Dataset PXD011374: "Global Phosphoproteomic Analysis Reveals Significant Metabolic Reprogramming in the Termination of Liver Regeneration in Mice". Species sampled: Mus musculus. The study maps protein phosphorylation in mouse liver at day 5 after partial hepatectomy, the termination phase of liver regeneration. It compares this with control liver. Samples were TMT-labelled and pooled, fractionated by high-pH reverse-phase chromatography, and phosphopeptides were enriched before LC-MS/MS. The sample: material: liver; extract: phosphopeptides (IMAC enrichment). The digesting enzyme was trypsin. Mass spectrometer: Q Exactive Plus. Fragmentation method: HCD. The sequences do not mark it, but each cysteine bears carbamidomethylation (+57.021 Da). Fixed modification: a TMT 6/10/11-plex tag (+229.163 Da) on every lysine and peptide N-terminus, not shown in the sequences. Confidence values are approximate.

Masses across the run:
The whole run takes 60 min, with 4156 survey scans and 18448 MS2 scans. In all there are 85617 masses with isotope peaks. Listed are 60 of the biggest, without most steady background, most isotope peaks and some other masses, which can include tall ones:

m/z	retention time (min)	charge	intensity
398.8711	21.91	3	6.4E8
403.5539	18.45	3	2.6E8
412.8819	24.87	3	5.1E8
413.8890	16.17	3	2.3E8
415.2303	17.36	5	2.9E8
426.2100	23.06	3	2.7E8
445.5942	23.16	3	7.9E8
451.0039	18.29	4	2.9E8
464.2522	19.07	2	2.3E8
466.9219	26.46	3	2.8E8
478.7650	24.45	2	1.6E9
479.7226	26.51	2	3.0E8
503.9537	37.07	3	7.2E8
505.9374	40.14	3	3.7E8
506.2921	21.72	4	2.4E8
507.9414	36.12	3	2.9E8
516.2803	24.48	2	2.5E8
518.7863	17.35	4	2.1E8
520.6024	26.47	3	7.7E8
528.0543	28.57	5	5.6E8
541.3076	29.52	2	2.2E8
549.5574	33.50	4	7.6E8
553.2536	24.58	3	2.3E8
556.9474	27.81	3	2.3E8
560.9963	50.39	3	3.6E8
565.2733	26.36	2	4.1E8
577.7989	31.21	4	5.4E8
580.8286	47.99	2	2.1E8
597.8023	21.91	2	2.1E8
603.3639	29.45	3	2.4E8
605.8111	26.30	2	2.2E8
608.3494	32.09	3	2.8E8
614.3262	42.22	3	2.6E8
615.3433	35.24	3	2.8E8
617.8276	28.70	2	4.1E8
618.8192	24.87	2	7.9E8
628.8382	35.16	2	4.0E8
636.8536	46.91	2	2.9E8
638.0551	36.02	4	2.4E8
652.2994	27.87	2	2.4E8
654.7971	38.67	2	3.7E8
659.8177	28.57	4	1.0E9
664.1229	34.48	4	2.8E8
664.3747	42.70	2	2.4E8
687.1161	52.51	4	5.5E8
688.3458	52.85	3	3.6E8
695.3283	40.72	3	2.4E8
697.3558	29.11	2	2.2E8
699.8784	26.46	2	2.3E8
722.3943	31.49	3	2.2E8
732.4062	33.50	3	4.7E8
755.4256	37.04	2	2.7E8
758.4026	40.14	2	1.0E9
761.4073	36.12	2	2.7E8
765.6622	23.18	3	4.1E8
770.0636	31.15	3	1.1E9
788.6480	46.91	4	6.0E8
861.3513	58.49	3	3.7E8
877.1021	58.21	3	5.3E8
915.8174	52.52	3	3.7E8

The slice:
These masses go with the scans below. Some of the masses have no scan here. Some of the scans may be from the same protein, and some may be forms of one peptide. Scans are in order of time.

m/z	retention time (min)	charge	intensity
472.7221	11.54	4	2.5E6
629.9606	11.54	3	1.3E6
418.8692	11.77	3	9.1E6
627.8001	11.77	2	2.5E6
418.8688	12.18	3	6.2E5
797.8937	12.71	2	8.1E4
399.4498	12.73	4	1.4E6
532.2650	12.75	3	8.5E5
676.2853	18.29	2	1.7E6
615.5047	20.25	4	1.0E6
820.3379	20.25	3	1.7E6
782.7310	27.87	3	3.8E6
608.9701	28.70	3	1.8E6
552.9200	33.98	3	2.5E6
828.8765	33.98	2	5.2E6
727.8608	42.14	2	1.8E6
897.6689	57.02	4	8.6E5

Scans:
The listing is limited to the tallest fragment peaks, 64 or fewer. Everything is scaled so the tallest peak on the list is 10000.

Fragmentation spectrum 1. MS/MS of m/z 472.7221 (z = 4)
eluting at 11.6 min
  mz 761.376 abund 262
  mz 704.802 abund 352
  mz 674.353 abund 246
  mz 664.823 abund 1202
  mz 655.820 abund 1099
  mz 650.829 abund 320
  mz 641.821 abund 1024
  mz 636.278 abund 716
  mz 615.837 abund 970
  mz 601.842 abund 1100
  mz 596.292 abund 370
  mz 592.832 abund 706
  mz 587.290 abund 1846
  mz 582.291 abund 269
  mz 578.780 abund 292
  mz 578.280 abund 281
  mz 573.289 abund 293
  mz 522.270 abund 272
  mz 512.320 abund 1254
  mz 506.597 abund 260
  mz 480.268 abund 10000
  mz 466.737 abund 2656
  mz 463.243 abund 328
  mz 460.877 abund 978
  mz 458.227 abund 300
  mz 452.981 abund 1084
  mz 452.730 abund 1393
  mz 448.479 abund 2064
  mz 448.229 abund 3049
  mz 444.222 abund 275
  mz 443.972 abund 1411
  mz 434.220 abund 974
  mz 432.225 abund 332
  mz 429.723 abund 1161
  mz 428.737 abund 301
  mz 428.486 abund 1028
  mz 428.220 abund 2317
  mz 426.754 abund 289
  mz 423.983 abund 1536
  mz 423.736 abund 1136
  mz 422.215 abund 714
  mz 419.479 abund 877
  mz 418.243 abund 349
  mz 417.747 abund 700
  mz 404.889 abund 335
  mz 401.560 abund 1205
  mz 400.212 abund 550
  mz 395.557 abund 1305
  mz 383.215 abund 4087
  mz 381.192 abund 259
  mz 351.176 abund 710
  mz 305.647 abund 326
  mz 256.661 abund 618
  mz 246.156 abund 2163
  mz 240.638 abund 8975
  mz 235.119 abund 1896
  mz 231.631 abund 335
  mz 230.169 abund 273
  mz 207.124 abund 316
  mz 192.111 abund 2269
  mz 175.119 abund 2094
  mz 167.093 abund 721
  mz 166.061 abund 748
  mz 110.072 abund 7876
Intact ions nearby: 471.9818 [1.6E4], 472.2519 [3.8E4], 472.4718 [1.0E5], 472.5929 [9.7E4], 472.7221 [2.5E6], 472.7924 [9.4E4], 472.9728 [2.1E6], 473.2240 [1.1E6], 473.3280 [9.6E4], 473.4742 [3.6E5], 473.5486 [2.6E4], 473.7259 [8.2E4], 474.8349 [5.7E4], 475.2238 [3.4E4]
Likeliest peptide: GRS[+79.9663]PRS[+79.9663]PSGHPHAR
Chance of being right: 99%
Explained peaks:
110.072 immonium H
175.119 y(1)
192.111 y(3)^2
207.124 internal-HP-28
230.169 tag ion
235.119 internal-HP
240.638 y(4)^2
246.156 y(2)
256.661 b(3)-98^2
305.647 b(3)^2
381.192 y(7)^2
383.215 y(3)
429.723 y(8)^2
432.225 b(5)^2
448.229 prec-98^4
448.479 prec-98^4 isotope
463.243 y(4)-17
466.737 b(6)-98^2
480.268 y(4)
512.320 b(3)-98
582.291 a(3)
587.290 b(9)-98^2
636.278 b(9)^2
655.820 b(10)-98^2
674.353 y(6)
704.802 b(10)^2
761.376 y(7)

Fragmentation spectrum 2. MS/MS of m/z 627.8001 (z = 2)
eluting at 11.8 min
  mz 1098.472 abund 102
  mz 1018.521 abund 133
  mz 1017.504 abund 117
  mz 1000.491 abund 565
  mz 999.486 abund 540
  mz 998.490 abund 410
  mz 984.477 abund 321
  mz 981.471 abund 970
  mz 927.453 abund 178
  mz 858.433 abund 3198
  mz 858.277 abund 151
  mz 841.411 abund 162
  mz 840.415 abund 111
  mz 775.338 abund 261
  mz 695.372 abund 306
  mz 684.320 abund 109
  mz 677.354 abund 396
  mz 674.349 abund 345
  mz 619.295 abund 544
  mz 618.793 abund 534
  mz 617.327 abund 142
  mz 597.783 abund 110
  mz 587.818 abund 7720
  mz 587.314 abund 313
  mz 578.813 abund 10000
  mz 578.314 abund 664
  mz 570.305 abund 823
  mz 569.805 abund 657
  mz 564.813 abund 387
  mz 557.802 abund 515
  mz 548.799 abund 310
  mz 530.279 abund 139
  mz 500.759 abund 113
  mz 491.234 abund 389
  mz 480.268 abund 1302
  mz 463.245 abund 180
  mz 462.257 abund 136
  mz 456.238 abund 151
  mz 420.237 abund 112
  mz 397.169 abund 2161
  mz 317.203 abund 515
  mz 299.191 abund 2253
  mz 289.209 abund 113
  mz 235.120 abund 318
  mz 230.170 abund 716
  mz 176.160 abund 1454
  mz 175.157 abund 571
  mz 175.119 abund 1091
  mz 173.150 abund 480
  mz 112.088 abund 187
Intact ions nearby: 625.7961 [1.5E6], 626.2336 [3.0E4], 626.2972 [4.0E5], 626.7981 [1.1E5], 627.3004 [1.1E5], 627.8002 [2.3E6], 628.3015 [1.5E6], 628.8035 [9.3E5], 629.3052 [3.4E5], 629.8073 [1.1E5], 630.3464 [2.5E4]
Compared with scan 1, this peptide measures about 633.27 Da lighter. Shared peaks include scan 1's y(1), y(4) and y(6).
Likeliest peptide: S[+79.9663]PSGHPHAR
Chance of being right: 99%
Explained peaks:
112.088 immonium R-17
175.119 y(1)
230.170 tag ion
235.120 internal-HP
397.169 b(1)
456.238 b(7)-98^2
462.257 y(4)-18
463.245 y(4)-17
480.268 y(4)
578.813 prec-98^2
617.327 y(5)
618.793 prec-18^2
619.295 prec-18^2 isotope
674.349 y(6)
677.354 b(5)-98
775.338 b(5)
841.411 y(8)-17
858.433 y(8)

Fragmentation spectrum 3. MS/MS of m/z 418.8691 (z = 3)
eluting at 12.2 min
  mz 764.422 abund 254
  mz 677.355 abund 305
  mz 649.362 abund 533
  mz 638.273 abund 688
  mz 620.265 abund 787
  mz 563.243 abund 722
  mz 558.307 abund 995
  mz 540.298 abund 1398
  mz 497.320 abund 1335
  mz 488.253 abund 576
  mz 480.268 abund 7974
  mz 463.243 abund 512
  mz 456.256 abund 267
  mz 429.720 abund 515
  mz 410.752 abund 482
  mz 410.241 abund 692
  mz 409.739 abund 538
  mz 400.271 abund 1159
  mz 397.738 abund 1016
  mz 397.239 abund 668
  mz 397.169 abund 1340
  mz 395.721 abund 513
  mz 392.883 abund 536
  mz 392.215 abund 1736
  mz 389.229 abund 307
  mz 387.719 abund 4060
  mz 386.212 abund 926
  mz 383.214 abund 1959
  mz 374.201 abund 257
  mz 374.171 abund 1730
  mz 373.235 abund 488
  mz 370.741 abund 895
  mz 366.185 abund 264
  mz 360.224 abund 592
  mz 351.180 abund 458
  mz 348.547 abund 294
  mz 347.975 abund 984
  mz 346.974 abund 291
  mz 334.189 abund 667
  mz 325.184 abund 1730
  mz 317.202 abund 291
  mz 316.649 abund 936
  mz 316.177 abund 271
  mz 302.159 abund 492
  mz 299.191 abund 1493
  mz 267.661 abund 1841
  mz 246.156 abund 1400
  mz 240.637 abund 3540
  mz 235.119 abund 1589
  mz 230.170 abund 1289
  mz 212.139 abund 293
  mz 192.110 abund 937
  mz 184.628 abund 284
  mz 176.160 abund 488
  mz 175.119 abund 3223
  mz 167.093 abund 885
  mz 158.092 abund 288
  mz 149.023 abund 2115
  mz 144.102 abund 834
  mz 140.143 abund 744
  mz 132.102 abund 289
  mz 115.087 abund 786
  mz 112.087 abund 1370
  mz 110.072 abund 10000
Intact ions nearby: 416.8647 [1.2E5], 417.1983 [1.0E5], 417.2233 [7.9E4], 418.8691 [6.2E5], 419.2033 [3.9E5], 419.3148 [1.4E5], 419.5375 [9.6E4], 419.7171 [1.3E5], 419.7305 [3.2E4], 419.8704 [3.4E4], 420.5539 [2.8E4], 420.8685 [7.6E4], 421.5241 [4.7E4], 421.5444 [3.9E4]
The same neutral mass as scan 2, in a different charge state and at about the same time. The peaks in common include that scan's b(1), y(1) and y(4).
Likeliest peptide: S[+79.9663]PSGHPHAR
Chance of being right: 99%
Explained peaks:
110.072 immonium H
112.087 immonium R-17
158.092 y(1)-17
175.119 y(1)
192.110 y(3)^2
230.170 tag ion
235.119 internal-HP
240.637 y(4)^2
246.156 y(2)
366.185 y(3)-17
383.214 y(3)
386.212 prec-98^3
397.169 b(1)
429.720 y(8)^2
463.243 y(4)-17
480.268 y(4)
540.298 b(4)-98
563.243 b(3)-18
620.265 b(4)-18
638.273 b(4)
677.355 b(5)-98

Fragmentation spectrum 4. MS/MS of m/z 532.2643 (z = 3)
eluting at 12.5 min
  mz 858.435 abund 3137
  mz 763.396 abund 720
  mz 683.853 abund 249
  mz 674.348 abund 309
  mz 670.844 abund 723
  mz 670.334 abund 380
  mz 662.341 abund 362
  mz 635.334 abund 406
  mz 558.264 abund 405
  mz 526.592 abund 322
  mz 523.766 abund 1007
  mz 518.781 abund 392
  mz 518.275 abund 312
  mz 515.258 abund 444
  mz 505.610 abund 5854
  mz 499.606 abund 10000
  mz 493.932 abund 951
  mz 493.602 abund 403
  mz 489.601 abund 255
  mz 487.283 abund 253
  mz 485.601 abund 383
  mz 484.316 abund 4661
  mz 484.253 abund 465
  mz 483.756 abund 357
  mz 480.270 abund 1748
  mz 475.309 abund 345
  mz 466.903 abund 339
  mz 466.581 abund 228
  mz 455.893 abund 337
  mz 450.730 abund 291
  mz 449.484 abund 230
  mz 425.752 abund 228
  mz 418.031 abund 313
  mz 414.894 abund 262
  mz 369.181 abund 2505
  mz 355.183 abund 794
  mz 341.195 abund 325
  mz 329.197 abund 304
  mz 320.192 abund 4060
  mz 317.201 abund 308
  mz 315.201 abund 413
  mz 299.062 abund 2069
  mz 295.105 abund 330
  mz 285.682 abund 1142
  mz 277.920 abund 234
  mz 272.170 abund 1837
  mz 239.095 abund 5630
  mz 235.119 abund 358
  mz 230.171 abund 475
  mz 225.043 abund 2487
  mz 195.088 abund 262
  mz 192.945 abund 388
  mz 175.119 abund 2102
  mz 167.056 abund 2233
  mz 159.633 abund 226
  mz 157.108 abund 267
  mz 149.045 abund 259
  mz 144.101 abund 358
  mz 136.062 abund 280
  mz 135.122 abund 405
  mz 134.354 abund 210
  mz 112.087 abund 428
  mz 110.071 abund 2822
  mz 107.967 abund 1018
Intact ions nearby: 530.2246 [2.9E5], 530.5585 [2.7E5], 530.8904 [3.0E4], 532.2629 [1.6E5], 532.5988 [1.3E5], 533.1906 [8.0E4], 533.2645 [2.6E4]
Against scan 1, this peptide measures about 293.09 Da lighter. Shared peaks include that scan's y(1), y(4) and y(6). Shifted by that mass, divided by the ion's charge: scan 1's b(5)^2 to 285.682 (b(3)^2 here), b(10)^2 to 558.264 (b(8)^2 here).
Likeliest peptide: SPRS[+79.9663]PSGHPHAR
Chance of being right: 98%
Explained peaks:
110.071 immonium H
112.087 immonium R-17
157.108 y(1)-18
175.119 y(1)
195.088 internal-GH
230.171 tag ion
235.119 internal-HP
285.682 b(3)^2
317.201 b(1)
320.192 b(4)-98^2
369.181 b(4)^2
480.270 y(4)
499.606 prec-98^3
526.592 prec-17^3
558.264 b(8)^2
674.348 y(6)
858.435 y(8)

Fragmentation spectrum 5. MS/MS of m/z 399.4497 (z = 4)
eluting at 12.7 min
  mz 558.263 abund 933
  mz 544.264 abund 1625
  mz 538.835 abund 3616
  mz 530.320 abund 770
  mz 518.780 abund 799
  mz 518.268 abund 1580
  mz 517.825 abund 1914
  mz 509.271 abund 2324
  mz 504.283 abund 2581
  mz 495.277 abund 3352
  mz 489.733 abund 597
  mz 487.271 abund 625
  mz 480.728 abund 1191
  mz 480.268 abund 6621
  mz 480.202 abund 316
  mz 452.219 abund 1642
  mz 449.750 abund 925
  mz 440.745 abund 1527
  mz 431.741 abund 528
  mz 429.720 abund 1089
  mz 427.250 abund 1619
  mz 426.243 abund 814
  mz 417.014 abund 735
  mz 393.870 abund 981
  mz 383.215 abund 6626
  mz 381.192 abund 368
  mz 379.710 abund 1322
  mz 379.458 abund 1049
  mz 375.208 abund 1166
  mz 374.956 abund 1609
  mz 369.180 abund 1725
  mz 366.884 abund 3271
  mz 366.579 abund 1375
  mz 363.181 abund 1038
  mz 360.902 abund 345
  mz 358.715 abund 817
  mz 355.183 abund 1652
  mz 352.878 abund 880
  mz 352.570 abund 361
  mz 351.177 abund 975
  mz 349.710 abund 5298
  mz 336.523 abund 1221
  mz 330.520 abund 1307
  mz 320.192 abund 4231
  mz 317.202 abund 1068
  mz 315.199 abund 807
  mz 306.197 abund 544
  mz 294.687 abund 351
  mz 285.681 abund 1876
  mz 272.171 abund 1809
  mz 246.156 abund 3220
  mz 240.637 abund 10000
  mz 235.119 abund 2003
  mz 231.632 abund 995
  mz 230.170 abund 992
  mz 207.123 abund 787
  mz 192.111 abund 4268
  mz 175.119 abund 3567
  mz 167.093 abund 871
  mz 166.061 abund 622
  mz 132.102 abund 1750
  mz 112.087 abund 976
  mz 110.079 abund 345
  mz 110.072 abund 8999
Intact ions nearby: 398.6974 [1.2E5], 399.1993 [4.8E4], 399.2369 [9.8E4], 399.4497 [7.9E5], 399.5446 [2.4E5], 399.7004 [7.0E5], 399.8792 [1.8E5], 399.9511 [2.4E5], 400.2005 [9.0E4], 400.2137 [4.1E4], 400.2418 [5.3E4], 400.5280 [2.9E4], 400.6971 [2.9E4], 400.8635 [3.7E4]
The same neutral mass as scan 4, at another charge and at about the same time. The peaks in common include that scan's b(1), b(3)^2, b(4)^2, b(8)^2, y(1) and y(4).
Likeliest peptide: SPRS[+79.9663]PSGHPHAR
Chance of being right: 98%
Explained peaks:
110.072 immonium H
112.087 immonium R-17
175.119 y(1)
192.111 y(3)^2
207.123 internal-HP-28
230.170 tag ion
235.119 internal-HP
240.637 y(4)^2
246.156 y(2)
285.681 b(3)^2
317.202 b(1)
320.192 b(4)-98^2
369.180 b(4)^2
374.956 prec-98^4
375.208 prec-98^4 isotope
381.192 y(7)^2
383.215 y(3)
429.720 y(8)^2
440.745 b(7)-98^2
452.219 b(6)-18^2
480.268 y(4)
480.728 b(7)-18^2
489.733 b(7)^2
509.271 b(8)-98^2
558.263 b(8)^2

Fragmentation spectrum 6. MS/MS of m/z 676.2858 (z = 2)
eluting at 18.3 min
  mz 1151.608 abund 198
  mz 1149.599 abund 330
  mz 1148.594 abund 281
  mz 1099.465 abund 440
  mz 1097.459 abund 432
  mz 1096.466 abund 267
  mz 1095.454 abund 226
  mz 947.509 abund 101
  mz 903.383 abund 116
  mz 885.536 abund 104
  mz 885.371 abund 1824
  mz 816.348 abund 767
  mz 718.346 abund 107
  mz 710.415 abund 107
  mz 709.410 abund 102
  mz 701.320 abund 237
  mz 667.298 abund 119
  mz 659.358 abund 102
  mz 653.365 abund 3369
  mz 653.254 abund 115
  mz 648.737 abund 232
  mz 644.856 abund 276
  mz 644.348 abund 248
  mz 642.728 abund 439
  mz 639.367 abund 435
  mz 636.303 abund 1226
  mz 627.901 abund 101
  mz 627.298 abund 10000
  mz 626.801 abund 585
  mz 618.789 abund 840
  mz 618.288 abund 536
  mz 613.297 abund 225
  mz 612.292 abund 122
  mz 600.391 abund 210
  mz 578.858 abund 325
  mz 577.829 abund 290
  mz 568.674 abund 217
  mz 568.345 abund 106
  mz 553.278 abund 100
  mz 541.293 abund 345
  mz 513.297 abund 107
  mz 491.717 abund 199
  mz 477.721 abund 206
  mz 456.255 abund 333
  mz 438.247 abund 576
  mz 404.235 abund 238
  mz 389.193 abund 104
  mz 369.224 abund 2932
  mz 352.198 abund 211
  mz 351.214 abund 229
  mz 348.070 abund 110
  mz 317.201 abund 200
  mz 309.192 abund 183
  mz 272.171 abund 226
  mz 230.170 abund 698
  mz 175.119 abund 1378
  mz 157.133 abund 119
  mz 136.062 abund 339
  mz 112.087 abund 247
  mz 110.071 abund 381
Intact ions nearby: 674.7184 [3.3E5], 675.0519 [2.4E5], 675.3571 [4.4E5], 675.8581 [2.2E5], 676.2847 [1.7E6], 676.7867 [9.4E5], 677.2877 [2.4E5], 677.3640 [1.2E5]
Likeliest peptide: SSHCDS[+79.9663]PPR
Chance of being right: 99%
Explained peaks:
110.071 immonium H
112.087 immonium R-17
175.119 y(1)
230.170 tag ion
272.171 y(2)
317.201 b(1)
351.214 y(3)-18
352.198 y(3)-17
369.224 y(3)
404.235 b(2)
438.247 y(4)-98
491.717 b(7)-98^2
513.297 a(3)
541.293 b(3)
553.278 y(5)-98
627.298 prec-98^2
701.320 b(4)
816.348 b(5)
885.371 b(6)-98

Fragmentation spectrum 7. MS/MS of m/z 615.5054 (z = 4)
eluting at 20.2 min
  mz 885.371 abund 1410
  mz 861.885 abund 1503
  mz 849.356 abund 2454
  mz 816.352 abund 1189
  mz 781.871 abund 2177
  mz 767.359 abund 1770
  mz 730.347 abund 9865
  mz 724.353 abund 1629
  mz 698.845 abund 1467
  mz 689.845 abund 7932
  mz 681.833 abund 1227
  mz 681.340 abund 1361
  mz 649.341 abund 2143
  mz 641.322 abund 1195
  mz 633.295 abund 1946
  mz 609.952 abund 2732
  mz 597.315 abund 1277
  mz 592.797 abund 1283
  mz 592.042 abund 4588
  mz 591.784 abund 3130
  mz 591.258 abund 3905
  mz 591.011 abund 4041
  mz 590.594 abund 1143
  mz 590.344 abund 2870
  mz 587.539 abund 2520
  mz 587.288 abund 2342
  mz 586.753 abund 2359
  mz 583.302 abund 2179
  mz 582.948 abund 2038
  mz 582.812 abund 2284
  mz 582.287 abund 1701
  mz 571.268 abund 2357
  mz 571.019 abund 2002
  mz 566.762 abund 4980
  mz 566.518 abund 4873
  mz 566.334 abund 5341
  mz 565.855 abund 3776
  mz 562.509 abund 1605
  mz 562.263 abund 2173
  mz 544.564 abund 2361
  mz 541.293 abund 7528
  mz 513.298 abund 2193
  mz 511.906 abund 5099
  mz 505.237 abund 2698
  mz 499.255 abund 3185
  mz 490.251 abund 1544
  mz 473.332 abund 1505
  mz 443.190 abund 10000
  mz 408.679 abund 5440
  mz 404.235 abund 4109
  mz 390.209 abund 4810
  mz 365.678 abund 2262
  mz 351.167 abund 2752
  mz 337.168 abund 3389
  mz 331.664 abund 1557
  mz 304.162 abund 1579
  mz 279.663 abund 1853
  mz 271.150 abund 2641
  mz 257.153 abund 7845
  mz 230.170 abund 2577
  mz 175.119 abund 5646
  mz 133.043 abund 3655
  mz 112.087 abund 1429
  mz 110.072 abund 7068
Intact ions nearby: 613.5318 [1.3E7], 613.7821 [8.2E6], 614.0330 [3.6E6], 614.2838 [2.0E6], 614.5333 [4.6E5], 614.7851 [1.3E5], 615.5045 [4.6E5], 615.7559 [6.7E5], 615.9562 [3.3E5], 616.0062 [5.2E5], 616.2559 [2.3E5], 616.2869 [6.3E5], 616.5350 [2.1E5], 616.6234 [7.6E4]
Compared with scan 6, this peptide measures about 1107.44 Da heavier. The peaks in common include that scan's b(2), b(3), b(5) and y(1).
Likeliest peptide: SSHCDS[+79.9663]PPRSQT[+79.9663]PQDTNR
Chance of being right: 65%
Alternatives: SSHCDS[+79.9663]PPRS[+79.9663]QTPQDTNR (prob. 35%)
The peaks do not settle the modification site.
Explained peaks for the first candidate:
110.072 immonium H
112.087 immonium R-17
133.043 immonium C(cam)
175.119 y(1)
230.170 tag ion
271.150 b(3)^2
351.167 b(4)^2
365.678 y(6)^2
390.209 y(3)
404.235 b(2)
408.679 b(5)^2
443.190 b(6)-98^2
505.237 y(4)
513.298 a(3)
541.293 b(3)
591.011 prec-98^4
591.258 prec-98^4 isotope
592.797 y(10)-98^2
633.295 y(5)
641.322 y(11)-98^2
689.845 y(12)-98^2
730.347 y(6)
816.352 b(5)
885.371 b(6)-98

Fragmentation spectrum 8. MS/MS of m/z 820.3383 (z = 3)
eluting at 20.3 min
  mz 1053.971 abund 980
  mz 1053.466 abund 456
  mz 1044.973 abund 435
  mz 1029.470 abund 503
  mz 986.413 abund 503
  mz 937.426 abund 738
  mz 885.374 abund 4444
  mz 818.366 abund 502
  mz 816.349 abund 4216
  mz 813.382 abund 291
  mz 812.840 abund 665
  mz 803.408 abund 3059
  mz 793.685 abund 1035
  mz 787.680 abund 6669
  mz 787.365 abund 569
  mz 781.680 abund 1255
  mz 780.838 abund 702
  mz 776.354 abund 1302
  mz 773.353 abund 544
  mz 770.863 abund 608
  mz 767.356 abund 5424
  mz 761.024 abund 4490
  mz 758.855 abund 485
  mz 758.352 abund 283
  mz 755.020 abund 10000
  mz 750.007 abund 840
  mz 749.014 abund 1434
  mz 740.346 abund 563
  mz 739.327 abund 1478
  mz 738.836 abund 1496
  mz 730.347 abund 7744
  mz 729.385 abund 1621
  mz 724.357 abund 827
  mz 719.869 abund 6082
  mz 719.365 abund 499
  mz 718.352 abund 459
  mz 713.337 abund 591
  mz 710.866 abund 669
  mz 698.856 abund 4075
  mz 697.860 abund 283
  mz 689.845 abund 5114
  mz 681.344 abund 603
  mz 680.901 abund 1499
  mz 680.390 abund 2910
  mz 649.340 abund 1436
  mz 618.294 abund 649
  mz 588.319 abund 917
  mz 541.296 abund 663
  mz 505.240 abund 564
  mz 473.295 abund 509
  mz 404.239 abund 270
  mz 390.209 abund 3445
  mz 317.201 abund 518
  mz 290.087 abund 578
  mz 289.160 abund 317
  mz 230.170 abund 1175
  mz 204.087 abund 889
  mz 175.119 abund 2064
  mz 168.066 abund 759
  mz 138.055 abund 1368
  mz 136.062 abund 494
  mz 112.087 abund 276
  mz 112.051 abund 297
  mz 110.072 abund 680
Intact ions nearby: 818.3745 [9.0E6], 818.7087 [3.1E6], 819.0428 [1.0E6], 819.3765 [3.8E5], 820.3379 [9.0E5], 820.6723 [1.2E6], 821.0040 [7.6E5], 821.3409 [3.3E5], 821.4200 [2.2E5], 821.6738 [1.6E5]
Against scan 6, this peptide measures about 1107.44 Da heavier. Recurring here: scan 6's b(1), b(2), b(3), b(5) and y(1).
Likeliest peptide: SSHCDS[+79.9663]PPRSQT[+79.9663]PQDTNR
Chance of being right: 85%
Alternatives: SSHCDS[+79.9663]PPRS[+79.9663]QTPQDTNR (prob. 15%)
The peaks do not settle the modification site.
Explained peaks for the first candidate:
110.072 immonium H
112.087 immonium R-17
175.119 y(1)
230.170 tag ion
289.160 y(2)
317.201 b(1)
390.209 y(3)
404.239 b(2)
505.240 y(4)
541.296 b(3)
618.294 b(9)-98^2
689.845 y(12)-98^2
730.347 y(6)
738.836 y(12)^2
773.353 y(13)-98^2
787.680 prec-98^3
813.382 y(7)-98
816.349 b(5)
885.374 b(6)-98
986.413 b(15)-98^2

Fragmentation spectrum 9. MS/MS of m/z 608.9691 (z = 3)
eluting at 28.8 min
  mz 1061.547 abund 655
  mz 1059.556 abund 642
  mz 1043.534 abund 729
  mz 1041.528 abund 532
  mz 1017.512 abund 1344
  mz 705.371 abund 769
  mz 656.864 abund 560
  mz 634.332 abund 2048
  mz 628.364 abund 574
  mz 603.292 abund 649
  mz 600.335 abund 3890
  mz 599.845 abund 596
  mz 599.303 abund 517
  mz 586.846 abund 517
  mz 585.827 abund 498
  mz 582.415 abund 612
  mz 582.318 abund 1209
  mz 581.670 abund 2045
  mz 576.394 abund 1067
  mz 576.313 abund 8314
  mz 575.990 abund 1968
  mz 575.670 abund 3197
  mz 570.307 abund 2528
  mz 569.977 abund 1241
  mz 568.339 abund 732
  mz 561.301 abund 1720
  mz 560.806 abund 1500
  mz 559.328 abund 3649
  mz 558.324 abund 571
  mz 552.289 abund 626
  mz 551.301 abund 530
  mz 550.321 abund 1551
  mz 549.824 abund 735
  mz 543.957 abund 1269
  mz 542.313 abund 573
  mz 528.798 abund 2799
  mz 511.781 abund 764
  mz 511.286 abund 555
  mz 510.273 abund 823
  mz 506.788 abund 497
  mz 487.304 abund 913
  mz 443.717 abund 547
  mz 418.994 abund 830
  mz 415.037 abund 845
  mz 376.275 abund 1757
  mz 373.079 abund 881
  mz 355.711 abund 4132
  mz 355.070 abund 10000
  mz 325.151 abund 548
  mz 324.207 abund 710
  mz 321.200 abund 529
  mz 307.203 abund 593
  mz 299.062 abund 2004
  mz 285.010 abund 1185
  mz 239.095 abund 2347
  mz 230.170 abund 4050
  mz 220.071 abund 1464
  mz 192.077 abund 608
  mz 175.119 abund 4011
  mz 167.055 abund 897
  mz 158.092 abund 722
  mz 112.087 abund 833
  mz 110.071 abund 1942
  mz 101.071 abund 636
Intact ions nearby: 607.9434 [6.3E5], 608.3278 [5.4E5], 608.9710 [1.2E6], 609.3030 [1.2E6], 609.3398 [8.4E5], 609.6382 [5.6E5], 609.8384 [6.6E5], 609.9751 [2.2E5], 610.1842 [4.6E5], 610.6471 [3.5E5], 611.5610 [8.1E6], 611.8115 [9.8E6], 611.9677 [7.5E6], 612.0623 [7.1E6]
Likeliest peptide: RSPAS[+79.9663]PSQAPYAQR
Chance of being right: 90%
Explained peaks:
101.071 immonium Q
112.087 immonium R-17
158.092 y(1)-17
175.119 y(1)
230.170 tag ion
321.200 b(4)^2
355.711 b(5)-98^2
511.781 b(8)-98^2
576.313 prec-98^3
603.292 prec-17^3
634.332 y(5)
705.371 y(6)
1017.512 y(9)

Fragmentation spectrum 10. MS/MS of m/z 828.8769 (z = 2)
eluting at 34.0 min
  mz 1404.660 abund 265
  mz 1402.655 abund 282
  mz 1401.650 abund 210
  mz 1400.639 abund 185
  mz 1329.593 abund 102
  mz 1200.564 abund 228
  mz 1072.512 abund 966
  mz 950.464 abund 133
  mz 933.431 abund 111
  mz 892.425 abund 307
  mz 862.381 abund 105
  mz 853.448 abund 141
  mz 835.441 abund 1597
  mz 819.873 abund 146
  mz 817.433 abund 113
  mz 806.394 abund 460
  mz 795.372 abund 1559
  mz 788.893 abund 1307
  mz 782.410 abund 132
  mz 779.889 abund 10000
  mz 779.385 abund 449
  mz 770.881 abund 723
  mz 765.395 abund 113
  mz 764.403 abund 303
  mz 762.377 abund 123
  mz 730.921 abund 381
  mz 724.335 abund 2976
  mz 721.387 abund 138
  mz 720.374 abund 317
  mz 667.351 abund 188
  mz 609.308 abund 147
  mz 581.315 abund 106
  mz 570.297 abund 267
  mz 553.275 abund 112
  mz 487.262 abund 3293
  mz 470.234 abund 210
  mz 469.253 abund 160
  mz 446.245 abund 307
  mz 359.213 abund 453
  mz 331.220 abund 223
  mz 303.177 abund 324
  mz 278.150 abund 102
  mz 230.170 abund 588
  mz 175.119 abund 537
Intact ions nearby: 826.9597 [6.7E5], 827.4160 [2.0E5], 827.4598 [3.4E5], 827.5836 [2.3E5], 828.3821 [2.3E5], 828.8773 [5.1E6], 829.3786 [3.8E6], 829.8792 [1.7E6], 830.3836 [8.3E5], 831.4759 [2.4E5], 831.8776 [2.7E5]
Likeliest peptide: ESYDAPPT[+79.9663]PSGAR
Chance of being right: 99%
Explained peaks:
175.119 y(1)
230.170 tag ion
303.177 y(3)
331.220 a(1)
359.213 b(1)
446.245 b(2)
469.253 y(5)-18
470.234 y(5)-17
487.262 y(5)
570.297 y(6)-98
581.315 a(3)
609.308 b(3)
667.351 y(7)-98
724.335 b(4)
764.403 y(8)-98
779.889 prec-98^2
795.372 b(5)
819.873 prec-18^2
835.441 y(9)-98
862.381 y(8)
892.425 b(6)
950.464 y(10)-98
1072.512 b(8)-98
1200.564 y(12)-98

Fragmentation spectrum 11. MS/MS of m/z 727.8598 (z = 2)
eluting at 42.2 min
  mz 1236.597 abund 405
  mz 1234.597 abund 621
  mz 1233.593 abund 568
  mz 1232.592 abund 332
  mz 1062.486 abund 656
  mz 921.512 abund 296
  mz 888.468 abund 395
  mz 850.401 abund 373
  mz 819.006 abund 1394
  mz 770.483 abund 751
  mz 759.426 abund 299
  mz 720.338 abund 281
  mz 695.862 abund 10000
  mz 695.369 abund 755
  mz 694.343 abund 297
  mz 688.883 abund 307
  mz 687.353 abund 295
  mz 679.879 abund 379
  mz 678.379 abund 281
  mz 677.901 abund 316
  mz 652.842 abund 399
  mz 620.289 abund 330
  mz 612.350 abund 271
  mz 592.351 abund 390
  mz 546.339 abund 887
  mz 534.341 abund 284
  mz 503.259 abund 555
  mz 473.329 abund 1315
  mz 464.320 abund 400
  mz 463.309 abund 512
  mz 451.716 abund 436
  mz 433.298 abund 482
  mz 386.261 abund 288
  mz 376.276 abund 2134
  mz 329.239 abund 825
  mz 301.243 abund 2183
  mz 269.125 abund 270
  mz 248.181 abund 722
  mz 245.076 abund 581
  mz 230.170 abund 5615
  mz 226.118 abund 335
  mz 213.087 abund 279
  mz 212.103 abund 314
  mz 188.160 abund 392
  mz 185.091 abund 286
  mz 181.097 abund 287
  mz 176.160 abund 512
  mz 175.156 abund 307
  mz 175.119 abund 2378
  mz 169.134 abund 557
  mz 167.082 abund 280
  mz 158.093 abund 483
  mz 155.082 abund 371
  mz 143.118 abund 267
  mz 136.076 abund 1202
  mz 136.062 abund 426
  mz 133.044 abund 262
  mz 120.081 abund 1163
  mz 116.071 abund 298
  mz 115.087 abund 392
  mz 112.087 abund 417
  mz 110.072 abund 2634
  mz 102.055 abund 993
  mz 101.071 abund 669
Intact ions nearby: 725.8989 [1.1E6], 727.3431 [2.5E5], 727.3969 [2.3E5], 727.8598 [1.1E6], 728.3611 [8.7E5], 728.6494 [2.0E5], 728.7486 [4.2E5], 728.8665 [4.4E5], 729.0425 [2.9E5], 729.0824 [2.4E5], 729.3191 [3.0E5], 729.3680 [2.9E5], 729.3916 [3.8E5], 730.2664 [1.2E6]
Likeliest peptide: VM[+15.9949]EAFEQAER
Chance of being right: 90%
Explained peaks:
101.071 immonium Q
102.055 immonium E
112.087 immonium R-17
120.081 immonium F
158.093 y(1)-17
175.119 y(1)
230.170 tag ion
301.243 a(1)
329.239 b(1)
503.259 y(4)
695.862 prec-64^2
759.426 b(5)-64
850.401 y(7)
888.468 b(6)-64
1062.486 y(9)-64

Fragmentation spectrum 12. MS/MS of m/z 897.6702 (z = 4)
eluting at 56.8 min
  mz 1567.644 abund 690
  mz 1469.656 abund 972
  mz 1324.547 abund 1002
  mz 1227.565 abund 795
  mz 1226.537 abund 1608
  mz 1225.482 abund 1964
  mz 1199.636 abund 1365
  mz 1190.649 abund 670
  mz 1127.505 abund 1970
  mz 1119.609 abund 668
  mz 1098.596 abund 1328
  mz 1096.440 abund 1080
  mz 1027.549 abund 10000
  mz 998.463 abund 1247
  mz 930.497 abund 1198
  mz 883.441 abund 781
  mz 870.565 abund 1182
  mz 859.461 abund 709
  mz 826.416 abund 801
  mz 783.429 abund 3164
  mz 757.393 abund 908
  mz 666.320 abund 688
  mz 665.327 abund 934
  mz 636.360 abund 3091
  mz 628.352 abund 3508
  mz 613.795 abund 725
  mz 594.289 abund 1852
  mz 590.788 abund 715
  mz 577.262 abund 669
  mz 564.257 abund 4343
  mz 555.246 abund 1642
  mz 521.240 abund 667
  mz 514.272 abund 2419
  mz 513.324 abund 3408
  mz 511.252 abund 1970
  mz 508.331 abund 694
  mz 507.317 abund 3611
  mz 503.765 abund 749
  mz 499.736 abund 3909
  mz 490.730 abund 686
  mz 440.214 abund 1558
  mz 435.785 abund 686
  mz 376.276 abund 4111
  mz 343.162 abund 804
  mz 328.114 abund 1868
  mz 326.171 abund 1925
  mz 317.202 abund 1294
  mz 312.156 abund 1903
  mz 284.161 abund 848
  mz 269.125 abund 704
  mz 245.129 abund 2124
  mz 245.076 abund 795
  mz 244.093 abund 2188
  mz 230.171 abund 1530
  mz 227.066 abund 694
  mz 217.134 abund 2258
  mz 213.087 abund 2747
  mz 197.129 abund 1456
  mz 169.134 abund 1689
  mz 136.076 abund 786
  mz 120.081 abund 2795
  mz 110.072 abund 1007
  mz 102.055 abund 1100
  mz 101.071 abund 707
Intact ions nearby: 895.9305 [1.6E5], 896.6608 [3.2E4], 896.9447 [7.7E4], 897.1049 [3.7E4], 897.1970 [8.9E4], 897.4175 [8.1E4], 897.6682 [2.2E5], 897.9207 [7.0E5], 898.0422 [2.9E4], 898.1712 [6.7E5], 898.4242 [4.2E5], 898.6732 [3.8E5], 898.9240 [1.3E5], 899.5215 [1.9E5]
Likeliest peptide: SPVDES[+79.9663]GDEVQDPDVPVENATAPFFEMK
Chance of being right: 99%
Explained peaks:
101.071 immonium Q
102.055 immonium E
120.081 immonium F
169.134 internal-PV-28
197.129 internal-PV
213.087 internal-DP
217.134 internal-PF-28
227.066 internal-DE-18
230.171 tag ion
244.093 internal-QD
245.076 internal-DE
245.129 internal-PF
312.156 internal-PVD
317.202 b(1)
326.171 internal-PVE
328.114 internal-DPD
343.162 internal-VQD
376.276 y(1)
440.214 internal-VQDP
507.317 y(2)
511.252 internal-PVENA
513.324 b(3)
521.240 internal-PFFE
628.352 b(4)
636.360 y(3)
757.393 b(5)
783.429 y(4)
826.416 b(6)-98
883.441 b(7)-98
930.497 y(5)
998.463 b(8)-98
1027.549 y(6)
1096.440 b(8)
1098.596 y(7)
1127.505 b(9)-98
1199.636 y(8)
1225.482 b(9)
1324.547 b(10)
1469.656 b(12)-98
1567.644 b(12)

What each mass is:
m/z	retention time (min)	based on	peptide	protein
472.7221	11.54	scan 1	GRS[+79.9663]PRS[+79.9663]PSGHPHAR	Palld
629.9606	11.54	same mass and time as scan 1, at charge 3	GRS[+79.9663]PRS[+79.9663]PSGHPHAR	Palld
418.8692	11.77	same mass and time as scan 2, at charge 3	S[+79.9663]PSGHPHAR	Palld
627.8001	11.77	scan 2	S[+79.9663]PSGHPHAR	Palld
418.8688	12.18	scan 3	S[+79.9663]PSGHPHAR	Palld
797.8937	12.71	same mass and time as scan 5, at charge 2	SPRS[+79.9663]PSGHPHAR	Palld
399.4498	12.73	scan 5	SPRS[+79.9663]PSGHPHAR	Palld
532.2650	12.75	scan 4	SPRS[+79.9663]PSGHPHAR	Palld
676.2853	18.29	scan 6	SSHCDS[+79.9663]PPR	Bnip3
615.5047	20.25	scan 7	SSHCDS[+79.9663]PPRSQT[+79.9663]PQDTNR (site uncertain)	Bnip3
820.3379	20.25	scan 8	SSHCDS[+79.9663]PPRSQT[+79.9663]PQDTNR (site uncertain)	Bnip3
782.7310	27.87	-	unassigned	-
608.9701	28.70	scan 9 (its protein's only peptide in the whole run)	RSPAS[+79.9663]PSQAPYAQR	Cpeb3 (rests on one peptide)
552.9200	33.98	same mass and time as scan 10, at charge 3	ESYDAPPT[+79.9663]PSGAR	Wrnip1
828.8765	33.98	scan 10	ESYDAPPT[+79.9663]PSGAR	Wrnip1
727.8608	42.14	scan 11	VM[+15.9949]EAFEQAER	Bckdha
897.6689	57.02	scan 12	SPVDES[+79.9663]GDEVQDPDVPVENATAPFFEMK	Palld

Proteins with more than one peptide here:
- Scans 1, 2, 3, 4, 5 and 12: 4 peptides of Palladin (Palld, Q9ET54). These scans cover residues 1004-1031 and 1124-1137 of its 1408 residues.
- Scans 6, 7 and 8: 2 peptides of BCL2/adenovirus E1B 19 kDa protein-interacting protein 3 (Bnip3, O55003). These scans cover residues 55-72 of its 187 residues.